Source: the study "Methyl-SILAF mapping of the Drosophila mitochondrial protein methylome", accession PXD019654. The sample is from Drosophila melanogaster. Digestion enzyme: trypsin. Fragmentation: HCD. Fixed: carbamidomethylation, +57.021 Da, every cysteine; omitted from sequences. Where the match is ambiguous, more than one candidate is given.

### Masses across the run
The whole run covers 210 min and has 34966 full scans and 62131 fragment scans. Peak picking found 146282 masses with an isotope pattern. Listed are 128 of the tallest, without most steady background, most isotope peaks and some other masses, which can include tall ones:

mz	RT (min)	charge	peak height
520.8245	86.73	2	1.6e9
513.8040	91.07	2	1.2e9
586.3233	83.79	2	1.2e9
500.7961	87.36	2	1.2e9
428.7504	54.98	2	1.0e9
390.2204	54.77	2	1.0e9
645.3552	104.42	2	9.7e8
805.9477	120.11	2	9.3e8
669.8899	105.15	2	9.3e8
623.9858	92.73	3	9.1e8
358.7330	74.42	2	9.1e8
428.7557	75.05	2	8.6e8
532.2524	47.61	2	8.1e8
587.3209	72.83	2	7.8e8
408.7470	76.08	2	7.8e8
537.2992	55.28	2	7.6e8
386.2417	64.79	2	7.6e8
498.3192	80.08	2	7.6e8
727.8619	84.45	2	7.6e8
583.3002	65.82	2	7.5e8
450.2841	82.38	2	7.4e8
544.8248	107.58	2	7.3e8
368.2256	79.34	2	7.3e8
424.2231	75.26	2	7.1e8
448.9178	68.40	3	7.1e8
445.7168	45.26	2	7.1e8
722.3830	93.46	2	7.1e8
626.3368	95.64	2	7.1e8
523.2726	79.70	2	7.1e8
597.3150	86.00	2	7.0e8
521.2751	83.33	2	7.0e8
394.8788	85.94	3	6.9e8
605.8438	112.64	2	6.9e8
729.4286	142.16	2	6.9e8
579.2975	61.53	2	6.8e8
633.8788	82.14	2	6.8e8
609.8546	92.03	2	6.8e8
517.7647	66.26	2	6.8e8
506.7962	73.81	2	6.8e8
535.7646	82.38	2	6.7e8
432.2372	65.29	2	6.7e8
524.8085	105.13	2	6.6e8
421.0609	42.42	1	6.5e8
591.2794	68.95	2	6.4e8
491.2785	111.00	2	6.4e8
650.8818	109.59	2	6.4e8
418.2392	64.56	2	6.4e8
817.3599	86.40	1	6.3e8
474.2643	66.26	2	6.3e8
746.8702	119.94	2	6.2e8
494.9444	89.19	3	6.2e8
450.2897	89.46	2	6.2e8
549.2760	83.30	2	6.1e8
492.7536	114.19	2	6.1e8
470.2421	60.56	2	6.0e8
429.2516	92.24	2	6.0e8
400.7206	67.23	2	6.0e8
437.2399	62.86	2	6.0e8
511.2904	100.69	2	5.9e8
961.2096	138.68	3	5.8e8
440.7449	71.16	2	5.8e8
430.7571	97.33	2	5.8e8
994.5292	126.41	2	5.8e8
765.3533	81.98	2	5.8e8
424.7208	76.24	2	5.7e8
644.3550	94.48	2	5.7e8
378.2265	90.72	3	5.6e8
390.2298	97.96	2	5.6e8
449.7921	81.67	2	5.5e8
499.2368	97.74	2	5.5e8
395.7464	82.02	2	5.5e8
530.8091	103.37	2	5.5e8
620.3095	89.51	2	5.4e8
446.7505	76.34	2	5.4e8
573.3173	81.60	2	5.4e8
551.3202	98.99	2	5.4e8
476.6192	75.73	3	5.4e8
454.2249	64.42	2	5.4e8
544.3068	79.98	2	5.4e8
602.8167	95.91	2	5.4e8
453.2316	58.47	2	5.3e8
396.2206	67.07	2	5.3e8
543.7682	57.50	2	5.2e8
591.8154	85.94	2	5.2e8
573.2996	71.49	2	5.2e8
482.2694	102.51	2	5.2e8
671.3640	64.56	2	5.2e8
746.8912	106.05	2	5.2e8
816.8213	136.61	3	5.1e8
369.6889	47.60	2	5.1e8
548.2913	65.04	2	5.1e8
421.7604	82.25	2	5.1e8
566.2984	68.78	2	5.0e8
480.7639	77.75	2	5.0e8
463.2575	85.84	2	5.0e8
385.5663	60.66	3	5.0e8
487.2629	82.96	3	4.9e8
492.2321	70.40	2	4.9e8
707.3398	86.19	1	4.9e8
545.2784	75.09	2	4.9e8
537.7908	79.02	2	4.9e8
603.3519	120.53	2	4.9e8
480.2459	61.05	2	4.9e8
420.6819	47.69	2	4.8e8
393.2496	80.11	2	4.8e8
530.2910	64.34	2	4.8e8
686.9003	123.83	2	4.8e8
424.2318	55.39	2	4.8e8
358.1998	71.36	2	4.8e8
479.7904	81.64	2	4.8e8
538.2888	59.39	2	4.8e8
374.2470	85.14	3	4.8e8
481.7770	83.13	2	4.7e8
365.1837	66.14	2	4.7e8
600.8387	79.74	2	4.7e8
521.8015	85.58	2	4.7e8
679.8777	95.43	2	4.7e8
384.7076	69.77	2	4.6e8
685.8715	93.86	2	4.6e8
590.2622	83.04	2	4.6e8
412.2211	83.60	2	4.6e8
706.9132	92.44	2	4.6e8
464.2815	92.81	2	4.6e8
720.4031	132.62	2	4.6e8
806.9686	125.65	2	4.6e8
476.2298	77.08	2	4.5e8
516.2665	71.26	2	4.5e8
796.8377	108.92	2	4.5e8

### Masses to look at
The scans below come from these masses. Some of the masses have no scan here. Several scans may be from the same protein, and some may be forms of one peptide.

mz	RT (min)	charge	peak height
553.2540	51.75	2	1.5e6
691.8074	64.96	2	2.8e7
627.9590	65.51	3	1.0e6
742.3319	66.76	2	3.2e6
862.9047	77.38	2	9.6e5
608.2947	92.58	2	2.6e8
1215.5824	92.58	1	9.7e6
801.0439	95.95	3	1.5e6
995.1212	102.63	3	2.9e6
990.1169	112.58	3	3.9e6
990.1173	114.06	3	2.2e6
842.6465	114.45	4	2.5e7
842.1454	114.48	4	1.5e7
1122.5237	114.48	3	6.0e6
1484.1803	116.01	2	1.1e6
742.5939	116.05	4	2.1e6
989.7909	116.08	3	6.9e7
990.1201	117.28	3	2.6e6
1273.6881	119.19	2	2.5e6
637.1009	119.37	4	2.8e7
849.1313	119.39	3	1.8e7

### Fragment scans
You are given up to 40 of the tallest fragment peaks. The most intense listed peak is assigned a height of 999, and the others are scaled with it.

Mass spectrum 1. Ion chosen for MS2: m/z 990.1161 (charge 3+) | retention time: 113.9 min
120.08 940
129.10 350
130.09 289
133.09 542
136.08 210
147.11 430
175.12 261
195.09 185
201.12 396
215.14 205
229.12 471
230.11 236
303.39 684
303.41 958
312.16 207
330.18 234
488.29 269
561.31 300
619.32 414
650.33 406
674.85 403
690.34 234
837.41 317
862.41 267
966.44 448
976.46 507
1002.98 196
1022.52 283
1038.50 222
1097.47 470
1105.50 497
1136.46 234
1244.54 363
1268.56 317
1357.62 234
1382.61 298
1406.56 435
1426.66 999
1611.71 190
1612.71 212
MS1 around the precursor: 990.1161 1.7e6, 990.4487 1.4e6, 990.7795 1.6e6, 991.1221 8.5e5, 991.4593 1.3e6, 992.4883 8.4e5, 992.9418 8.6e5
Peptide: GHLDNISNN[+0.9840]MFIGATNYENNEMNNIK
Estimated probability: 60%
Close rivals: GHLDNISN[+0.9840]NMFIGATNYENNEMNNIK 40%
Localization is not certain.
Assignments (top candidate):
  120.08 F immonium
  129.10 y1-H2O
  130.09 y1-NH3
  136.08 Y immonium
  147.11 y1
  195.09 b2
  201.12 internal IS
  229.12 internal LD
  230.11 internal GAT
  488.29 y4
  619.32 y5
  650.33 b6
  862.41 y7
  966.44 b9
  976.46 y8
  1097.47 b10
  1105.50 y9
  1244.54 b11
  1268.56 y10
  1357.62 b12
  1382.61 y11
  1611.71 y14
  1612.71 y14 M+1

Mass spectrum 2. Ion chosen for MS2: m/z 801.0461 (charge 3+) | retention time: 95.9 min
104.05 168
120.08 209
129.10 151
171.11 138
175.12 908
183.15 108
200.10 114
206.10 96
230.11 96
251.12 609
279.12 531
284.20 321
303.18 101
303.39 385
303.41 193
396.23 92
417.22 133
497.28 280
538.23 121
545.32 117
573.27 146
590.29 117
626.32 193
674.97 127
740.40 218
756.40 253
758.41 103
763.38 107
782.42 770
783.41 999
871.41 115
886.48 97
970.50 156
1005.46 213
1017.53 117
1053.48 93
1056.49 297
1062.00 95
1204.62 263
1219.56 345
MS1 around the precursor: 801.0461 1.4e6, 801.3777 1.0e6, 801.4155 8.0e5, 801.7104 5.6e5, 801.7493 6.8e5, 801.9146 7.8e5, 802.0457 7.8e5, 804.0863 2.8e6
Peptide: MFIGATNYENNEMNNIKNQR
Estimated probability: 90%
Close rivals: n/a
Assignments:
  104.05 M immonium
  120.08 F immonium
  175.12 y1
  230.11 internal GAT
  251.12 a2
  279.12 b2
  303.18 y2
  417.22 y3
  545.32 y4
  886.48 y7
  1005.46 y17^2+
  1017.53 y8
  1053.48 y18-NH3^2+
  1062.00 y18^2+

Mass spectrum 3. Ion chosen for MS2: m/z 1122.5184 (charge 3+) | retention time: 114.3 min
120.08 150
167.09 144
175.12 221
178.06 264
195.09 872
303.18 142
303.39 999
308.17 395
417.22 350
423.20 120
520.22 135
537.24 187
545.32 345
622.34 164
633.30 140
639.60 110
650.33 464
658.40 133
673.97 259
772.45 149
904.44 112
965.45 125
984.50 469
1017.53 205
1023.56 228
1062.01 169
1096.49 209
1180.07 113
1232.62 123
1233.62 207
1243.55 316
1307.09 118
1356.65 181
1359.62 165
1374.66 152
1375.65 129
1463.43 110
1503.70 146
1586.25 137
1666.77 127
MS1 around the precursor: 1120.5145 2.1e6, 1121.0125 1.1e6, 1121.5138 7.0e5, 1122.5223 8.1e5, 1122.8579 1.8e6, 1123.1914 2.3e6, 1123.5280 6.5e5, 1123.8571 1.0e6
Against scan 2, this peptide measures about 964.42 Da heavier. The peaks in common include that scan's y1, y2, y3, y4, y8 and y18^2+. Shifted by that mass: that scan's b2 to 1243.55 (b11 here).
Peptide: GHLDNISNNMFIGATNYENNEMNNIKNQR
Estimated probability: 99%
Close rivals: n/a
Assignments:
  120.08 F immonium
  167.09 a2
  175.12 y1
  195.09 b2
  303.18 y2
  308.17 b3
  417.22 y3
  423.20 b4
  520.22 b5-NH3
  537.24 b5
  545.32 y4
  622.34 a6
  633.30 b6-NH3
  650.33 b6
  658.40 y5
  772.45 y6
  965.45 b9
  1017.53 y8
  1062.01 y18^2+
  1096.49 b10
  1243.55 b11
  1356.65 b12
  1374.66 y11
  1503.70 y12
  1586.25 y27^2+
  1666.77 y13

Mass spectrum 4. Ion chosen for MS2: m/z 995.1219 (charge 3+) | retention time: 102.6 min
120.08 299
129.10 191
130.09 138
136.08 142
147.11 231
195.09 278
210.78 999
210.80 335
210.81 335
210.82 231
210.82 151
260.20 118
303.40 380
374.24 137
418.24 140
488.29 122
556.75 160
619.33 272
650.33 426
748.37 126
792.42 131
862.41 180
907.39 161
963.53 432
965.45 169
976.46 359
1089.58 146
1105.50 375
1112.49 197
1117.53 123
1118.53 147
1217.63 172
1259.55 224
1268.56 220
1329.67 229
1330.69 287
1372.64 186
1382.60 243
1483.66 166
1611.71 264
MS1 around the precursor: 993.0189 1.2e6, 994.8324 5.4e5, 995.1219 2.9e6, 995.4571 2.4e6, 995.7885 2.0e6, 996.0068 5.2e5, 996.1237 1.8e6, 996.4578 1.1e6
Relative to scan 3, the neutral mass is about 382.19 Da lighter. The peaks in common include that scan's b2, b6 and b9.
Peptide: GHLDNISNNM[+15.9949]FIGATNYENNEMNNIK
Estimated probability: 99%
Close rivals: n/a
Assignments:
  120.08 F immonium
  129.10 y1-H2O
  130.09 y1-NH3
  136.08 Y immonium
  147.11 y1
  195.09 b2
  260.20 y2
  374.24 y3
  488.29 y4
  556.75 b10^2+
  619.33 y5
  650.33 b6
  748.37 y6
  862.41 y7
  965.45 b9
  976.46 y8
  1105.50 y9
  1112.49 b10
  1259.55 b11
  1268.56 y10
  1372.64 b12
  1382.60 y11
  1483.66 y12
  1611.71 y14

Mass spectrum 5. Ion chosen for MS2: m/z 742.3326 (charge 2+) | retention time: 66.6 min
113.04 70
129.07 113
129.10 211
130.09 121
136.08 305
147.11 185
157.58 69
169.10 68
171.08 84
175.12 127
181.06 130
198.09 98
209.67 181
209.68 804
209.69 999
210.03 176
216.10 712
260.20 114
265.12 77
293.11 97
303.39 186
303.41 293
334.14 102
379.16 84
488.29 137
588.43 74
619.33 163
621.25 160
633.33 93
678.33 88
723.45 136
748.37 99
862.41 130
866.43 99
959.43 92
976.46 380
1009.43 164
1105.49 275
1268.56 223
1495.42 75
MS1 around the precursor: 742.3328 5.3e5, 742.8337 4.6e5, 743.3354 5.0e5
Relative to scan 4, the neutral mass is about 1499.69 Da lighter. The peaks in common include that scan's y2, y4, y5, y6, y7, y8, y9 and y10.
Peptide: TNYENNEMNNIK
Estimated probability: 99%
Close rivals: n/a
Assignments:
  129.10 y1-H2O
  130.09 y1-NH3
  136.08 Y immonium
  147.11 y1
  198.09 b2-H2O
  216.10 b2
  260.20 y2
  379.16 b3
  488.29 y4
  619.33 y5
  748.37 y6
  862.41 y7
  959.43 y8-NH3
  976.46 y8
  1105.49 y9
  1268.56 y10

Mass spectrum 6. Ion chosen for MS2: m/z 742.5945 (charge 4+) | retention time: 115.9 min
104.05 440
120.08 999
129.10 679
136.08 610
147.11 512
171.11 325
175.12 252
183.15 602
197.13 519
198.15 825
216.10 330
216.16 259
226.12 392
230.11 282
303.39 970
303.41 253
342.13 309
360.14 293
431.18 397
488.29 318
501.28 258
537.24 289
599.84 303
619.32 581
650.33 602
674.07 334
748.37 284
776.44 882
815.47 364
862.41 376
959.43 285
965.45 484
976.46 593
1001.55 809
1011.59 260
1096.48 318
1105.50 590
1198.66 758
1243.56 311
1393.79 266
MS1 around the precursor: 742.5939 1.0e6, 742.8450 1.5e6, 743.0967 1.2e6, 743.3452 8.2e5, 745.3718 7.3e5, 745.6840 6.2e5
Compared with scan 4, this peptide measures about 15.99 Da lighter. The peaks in common include scan 4's b9, y1, y4, y5, y6, y7, y8 and y9. Moved by the same mass: scan 4's b10 to 1096.48, b11 to 1243.56.
Peptide: GHLDNISNNMFIGATNYENNEMNNIK
Estimated probability: 90%
Close rivals: n/a
Assignments:
  104.05 M immonium
  120.08 F immonium
  129.10 y1-H2O
  136.08 Y immonium
  147.11 y1
  171.11 internal IG
  216.10 internal TN
  230.11 internal GAT
  488.29 y4
  537.24 b5
  619.32 y5
  650.33 b6
  748.37 y6
  862.41 y7
  959.43 y8-NH3
  965.45 b9
  976.46 y8
  1096.48 b10
  1105.50 y9
  1243.56 b11

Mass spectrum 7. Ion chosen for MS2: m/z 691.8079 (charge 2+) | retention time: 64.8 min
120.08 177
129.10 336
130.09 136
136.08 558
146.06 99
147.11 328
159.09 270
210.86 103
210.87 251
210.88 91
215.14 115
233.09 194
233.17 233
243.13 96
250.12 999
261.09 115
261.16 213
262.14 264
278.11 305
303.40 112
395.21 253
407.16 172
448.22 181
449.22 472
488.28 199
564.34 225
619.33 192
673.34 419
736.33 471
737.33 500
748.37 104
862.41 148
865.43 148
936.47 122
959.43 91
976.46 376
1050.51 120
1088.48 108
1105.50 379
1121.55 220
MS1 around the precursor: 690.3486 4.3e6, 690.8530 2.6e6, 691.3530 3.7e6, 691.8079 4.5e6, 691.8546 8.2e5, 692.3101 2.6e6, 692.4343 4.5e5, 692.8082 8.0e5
Relative to scan 5, the neutral mass is about 101.05 Da lighter. Recurring here: that scan's y1, y4, y5, y6, y7, y8 and y9. Moved by the same mass: scan 5's b3 to 278.11 (b2 here).
Peptide: NYENNEMNNIK
Estimated probability: 99%
Close rivals: n/a
Assignments:
  129.10 y1-H2O
  130.09 y1-NH3
  136.08 Y immonium
  147.11 y1
  250.12 a2
  261.09 b2-NH3
  278.11 b2
  407.16 b3
  488.28 y4
  619.33 y5
  748.37 y6
  862.41 y7
  959.43 y8-NH3
  976.46 y8
  1088.48 y9-NH3
  1105.50 y9

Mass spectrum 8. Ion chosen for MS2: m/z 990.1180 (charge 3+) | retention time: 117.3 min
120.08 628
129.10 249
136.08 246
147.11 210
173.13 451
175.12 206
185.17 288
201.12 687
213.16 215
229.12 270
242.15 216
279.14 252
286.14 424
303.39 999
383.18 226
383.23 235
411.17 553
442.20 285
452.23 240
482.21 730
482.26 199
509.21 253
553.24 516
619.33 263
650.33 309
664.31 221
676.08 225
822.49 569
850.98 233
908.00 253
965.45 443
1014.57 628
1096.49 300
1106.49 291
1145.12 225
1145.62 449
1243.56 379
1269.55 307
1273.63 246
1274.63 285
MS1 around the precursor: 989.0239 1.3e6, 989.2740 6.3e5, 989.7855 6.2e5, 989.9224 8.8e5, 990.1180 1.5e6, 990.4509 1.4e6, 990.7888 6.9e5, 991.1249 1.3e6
Peptide: GHLDNISNNMFIGATNYENN[+0.9840]EMNNIK
Estimated probability: 45%
Close rivals: GHLDNISNNMFIGATNYEN[+0.9840]NEMNNIK 40%
Localization is not certain.
Assignments (top candidate):
  120.08 F immonium
  129.10 y1-H2O
  136.08 Y immonium
  147.11 y1
  242.15 internal IGA
  619.33 y5
  650.33 b6
  965.45 b9
  1096.49 b10
  1106.49 y9
  1243.56 b11
  1269.55 y10

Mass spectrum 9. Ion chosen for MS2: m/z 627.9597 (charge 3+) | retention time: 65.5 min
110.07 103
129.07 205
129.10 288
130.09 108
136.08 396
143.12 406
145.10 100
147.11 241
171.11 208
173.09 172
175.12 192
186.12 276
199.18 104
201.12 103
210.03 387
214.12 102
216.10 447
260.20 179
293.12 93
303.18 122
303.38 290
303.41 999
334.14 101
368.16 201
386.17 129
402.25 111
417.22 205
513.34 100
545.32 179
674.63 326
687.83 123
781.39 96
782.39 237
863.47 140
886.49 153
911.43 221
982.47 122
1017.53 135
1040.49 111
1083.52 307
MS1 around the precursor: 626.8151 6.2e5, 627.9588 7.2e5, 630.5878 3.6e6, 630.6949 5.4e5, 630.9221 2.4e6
Against scan 5, this peptide measures about 398.21 Da heavier. Recurring here: scan 5's b2. Moved by the same mass: scan 5's y1 to 545.32 (y4 here), y4 to 886.49 (y7 here), y5 to 1017.53 (y8 here).
Peptide: TNYENNEMNNIKNQR
Estimated probability: 99%
Close rivals: n/a
Assignments:
  136.08 Y immonium
  175.12 y1
  216.10 b2
  303.18 y2
  417.22 y3
  545.32 y4
  687.83 y11^2+
  886.49 y7
  1017.53 y8

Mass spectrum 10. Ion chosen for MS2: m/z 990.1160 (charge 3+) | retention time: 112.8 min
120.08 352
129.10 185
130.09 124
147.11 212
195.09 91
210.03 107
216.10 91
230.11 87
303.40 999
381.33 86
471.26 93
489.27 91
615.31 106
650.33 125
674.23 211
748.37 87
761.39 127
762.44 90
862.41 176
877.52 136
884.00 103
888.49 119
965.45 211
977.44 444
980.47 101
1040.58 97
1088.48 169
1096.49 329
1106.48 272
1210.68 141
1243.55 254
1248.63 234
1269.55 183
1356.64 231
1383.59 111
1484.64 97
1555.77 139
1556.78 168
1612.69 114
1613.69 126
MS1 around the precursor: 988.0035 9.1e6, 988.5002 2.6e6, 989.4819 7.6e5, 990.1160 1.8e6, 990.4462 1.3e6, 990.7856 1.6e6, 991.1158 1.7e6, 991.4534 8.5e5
Compared with scan 6, the neutral mass is about 0.98 Da heavier. Recurring here: that scan's b6, b9, b10, b11, y1, y6 and y7. Moved by the same mass: scan 6's y8 to 977.44, y9 to 1106.48.
Peptide: GHLDNISNNMFIGATNYEN[+0.9840]NEMNNIK
Estimated probability: 90%
Close rivals: GHLDNISNNMFIGATNYENN[+0.9840]EMNNIK 5%
Localization is not certain.
Assignments (top candidate):
  120.08 F immonium
  129.10 y1-H2O
  130.09 y1-NH3
  147.11 y1
  195.09 b2
  216.10 internal TN
  230.11 internal GAT
  471.26 y4-NH3
  650.33 b6
  748.37 y6
  862.41 y7
  965.45 b9
  977.44 y8
  1088.48 y9-H2O
  1096.49 b10
  1106.48 y9
  1243.55 b11
  1269.55 y10
  1356.64 b12
  1383.59 y11
  1484.64 y12
  1612.69 y14
  1613.69 y14 M+1

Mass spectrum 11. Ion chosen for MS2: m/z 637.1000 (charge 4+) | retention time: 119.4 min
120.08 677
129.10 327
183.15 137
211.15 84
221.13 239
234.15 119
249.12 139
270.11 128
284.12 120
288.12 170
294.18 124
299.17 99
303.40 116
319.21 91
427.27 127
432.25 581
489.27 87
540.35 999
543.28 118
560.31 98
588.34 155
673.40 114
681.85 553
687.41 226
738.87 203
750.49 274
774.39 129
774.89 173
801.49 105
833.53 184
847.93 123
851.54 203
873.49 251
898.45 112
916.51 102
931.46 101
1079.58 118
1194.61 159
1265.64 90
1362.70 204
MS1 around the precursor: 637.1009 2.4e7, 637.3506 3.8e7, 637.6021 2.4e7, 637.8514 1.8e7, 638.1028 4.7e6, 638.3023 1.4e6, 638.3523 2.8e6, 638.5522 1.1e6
Peptide: KQGLLPLTFANPADYDKIQPTSK
Estimated probability: 99%
Close rivals: n/a
Assignments:
  120.08 F immonium
  129.10 y1-H2O
  183.15 internal LP-CO
  211.15 internal LP
  221.13 internal TF-CO
  234.15 y2
  249.12 internal TF
  284.12 internal PAD
  299.17 internal QGL
  319.21 b6^2+
  427.27 b4
  432.25 y4
  540.35 b5
  543.28 y5-NH3
  560.31 y5
  673.40 y6
  681.85 y12^2+
  738.87 y13^2+
  750.49 b7
  774.39 y14^2+
  774.89 y14^2+ M+1
  801.49 y7
  833.53 b8-H2O
  847.93 y15^2+
  851.54 b8
  898.45 y16^2+
  916.51 y8
  1079.58 y9
  1194.61 y10
  1265.64 y11
  1362.70 y12

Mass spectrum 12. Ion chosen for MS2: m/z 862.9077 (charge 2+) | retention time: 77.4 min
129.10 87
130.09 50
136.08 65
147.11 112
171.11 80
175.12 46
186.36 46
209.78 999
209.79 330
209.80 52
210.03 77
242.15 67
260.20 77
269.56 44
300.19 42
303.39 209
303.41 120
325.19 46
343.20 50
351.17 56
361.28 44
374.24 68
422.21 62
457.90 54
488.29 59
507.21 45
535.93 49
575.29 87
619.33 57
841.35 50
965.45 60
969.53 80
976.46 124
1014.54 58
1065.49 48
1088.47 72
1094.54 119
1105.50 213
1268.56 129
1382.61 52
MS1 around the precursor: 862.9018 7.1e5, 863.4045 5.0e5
Relative to scan 5, the neutral mass is about 241.15 Da heavier. Shared peaks include that scan's y1, y2, y4, y5, y8, y9 and y10.
Peptide: IGATNYENNEMNNIK
Estimated probability: 99%
Close rivals: n/a
Assignments:
  129.10 y1-H2O
  130.09 y1-NH3
  136.08 Y immonium
  147.11 y1
  171.11 b2
  242.15 b3
  260.20 y2
  325.19 b4-H2O
  343.20 b4
  374.24 y3
  488.29 y4
  619.33 y5
  976.46 y8
  1088.47 b10-H2O
  1105.50 y9
  1268.56 y10
  1382.61 y11

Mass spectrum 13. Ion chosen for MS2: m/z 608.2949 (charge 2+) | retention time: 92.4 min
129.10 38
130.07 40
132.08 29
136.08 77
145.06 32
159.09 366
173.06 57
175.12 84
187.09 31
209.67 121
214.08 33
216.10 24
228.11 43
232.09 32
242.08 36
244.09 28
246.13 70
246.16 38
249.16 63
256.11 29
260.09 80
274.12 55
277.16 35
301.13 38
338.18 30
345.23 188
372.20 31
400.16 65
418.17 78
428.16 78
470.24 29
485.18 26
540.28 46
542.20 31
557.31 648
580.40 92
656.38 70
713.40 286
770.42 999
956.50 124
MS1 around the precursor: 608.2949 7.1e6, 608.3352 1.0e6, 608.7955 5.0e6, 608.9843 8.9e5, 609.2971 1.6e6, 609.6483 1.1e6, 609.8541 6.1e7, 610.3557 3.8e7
Peptide: N[+0.9840]GSWGGVPDVAR
Estimated probability: 99%
Close rivals: n/a
Assignments:
  145.06 a2
  159.09 W immonium
  173.06 b2
  175.12 y1
  232.09 a3
  242.08 b3-H2O
  246.13 internal SW-CO
  246.16 y2
  256.11 internal SW-H2O
  260.09 b3
  274.12 internal SW
  301.13 internal WGG
  345.23 y3
  428.16 b4-H2O
  470.24 y9-NH3^2+
  485.18 b5-H2O
  540.28 y5-NH3
  542.20 b6-H2O
  557.31 y5
  656.38 y6
  713.40 y7
  770.42 y8
  956.50 y9

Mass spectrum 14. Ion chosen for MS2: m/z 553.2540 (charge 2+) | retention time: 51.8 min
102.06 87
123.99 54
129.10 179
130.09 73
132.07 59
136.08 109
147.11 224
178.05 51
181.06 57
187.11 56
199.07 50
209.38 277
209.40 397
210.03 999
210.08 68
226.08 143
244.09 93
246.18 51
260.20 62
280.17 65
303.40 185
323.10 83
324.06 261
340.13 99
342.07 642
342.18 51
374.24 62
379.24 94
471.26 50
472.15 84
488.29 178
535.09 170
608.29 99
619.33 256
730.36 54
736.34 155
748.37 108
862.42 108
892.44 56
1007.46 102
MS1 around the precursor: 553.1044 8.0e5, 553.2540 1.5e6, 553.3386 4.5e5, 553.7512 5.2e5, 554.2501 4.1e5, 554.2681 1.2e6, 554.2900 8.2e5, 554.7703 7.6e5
Compared with scan 7, the neutral mass is about 277.11 Da lighter. The peaks in common include that scan's y1, y4, y5, y6 and y7.
Peptide: ENNEMNNIK
Estimated probability: 99%
Close rivals: n/a
Assignments:
  102.06 a1
  129.10 y1-H2O
  130.09 y1-NH3
  147.11 y1
  226.08 b2-H2O
  244.09 b2
  260.20 y2
  340.13 b3-H2O
  342.18 internal NNI
  374.24 y3
  471.26 y4-NH3
  488.29 y4
  619.33 y5
  730.36 y6-H2O
  748.37 y6
  862.42 y7

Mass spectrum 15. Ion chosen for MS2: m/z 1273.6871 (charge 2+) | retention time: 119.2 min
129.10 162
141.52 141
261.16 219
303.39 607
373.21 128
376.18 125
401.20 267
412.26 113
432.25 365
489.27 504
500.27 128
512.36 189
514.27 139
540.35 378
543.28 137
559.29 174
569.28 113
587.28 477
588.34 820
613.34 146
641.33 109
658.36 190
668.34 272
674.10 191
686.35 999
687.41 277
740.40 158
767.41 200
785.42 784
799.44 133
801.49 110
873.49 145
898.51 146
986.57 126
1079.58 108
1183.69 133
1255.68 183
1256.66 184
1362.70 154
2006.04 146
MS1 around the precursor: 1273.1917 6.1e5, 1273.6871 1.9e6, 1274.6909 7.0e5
Peptide: KQGLLPLTFANPADYDKIQPTSK via the M+1 peak
Estimated probability: 60%
Close rivals: n/a
Assignments:
  129.10 y1-H2O
  432.25 y4
  512.36 a5
  540.35 b5
  543.28 y5-NH3
  801.49 y7
  898.51 y8-H2O
  1079.58 y9
  1183.69 b11
  1362.70 y12
  2006.04 y18

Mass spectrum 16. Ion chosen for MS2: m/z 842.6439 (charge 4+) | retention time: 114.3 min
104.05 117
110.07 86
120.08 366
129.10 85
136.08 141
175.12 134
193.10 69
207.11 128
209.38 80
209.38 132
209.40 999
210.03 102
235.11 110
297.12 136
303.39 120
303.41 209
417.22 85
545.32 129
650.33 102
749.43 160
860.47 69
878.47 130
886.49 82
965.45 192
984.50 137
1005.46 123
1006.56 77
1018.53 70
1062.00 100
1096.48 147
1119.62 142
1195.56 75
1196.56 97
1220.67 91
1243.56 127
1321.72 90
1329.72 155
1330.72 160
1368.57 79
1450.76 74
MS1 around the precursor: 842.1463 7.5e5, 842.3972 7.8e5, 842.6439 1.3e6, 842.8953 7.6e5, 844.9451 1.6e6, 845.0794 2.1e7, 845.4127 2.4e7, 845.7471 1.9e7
Peptide: GHLDNISNNMFIGATNYENNEMNNIKNQR via the M+2 peak
Estimated probability: 90%
Close rivals: n/a
Assignments:
  104.05 M immonium
  110.07 H immonium
  120.08 F immonium
  136.08 Y immonium
  175.12 y1
  417.22 y3
  545.32 y4
  650.33 b6
  886.49 y7
  965.45 b9
  1005.46 y17^2+
  1062.00 y18^2+
  1096.48 b10
  1243.56 b11

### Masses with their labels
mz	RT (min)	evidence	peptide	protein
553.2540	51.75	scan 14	ENNEMNNIK	mAcon1
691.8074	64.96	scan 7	NYENNEMNNIK	mAcon1
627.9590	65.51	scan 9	TNYENNEMNNIKNQR	mAcon1
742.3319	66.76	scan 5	TNYENNEMNNIK	mAcon1
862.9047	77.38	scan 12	IGATNYENNEMNNIK	mAcon1
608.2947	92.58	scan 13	N[+0.9840]GSWGGVPDVAR	mAcon1
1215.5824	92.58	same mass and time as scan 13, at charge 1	N[+0.9840]GSWGGVPDVAR	mAcon1
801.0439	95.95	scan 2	MFIGATNYENNEMNNIKNQR	mAcon1
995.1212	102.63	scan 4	GHLDNISNNM[+15.9949]FIGATNYENNEMNNIK	mAcon1
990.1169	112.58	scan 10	GHLDNISNNMFIGATNYEN[+0.9840]NEMNNIK (site uncertain)	mAcon1
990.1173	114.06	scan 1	GHLDNISNN[+0.9840]MFIGATNYENNEMNNIK (site uncertain)	mAcon1
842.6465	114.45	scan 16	GHLDNISNNMFIGATNYENNEMNNIKNQR via the M+2 peak	mAcon1
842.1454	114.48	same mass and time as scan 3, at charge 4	GHLDNISNNMFIGATNYENNEMNNIKNQR	mAcon1
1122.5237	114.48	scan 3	GHLDNISNNMFIGATNYENNEMNNIKNQR	mAcon1
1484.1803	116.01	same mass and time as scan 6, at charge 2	GHLDNISNNMFIGATNYENNEMNNIK	mAcon1
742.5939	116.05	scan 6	GHLDNISNNMFIGATNYENNEMNNIK	mAcon1
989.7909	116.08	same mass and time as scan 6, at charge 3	GHLDNISNNMFIGATNYENNEMNNIK	mAcon1
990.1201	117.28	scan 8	GHLDNISNNMFIGATNYENN[+0.9840]EMNNIK (site uncertain)	mAcon1
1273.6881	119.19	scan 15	KQGLLPLTFANPADYDKIQPTSK via the M+1 peak (uncertain)	mAcon1, if the peptide is right
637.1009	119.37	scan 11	KQGLLPLTFANPADYDKIQPTSK	mAcon1
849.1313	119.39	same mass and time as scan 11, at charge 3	KQGLLPLTFANPADYDKIQPTSK	mAcon1

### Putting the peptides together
- Scans 1, 2, 3, 4, 5, 6, 7, 8, 9, 10, 11, 12, 13, 14 and 16: 10 peptides of Aconitate hydratase, mitochondrial (mAcon1, Q9VIE8). These scans cover residues 616-656 and 709-731 of its 787 residues. Scan 15 may belong here too.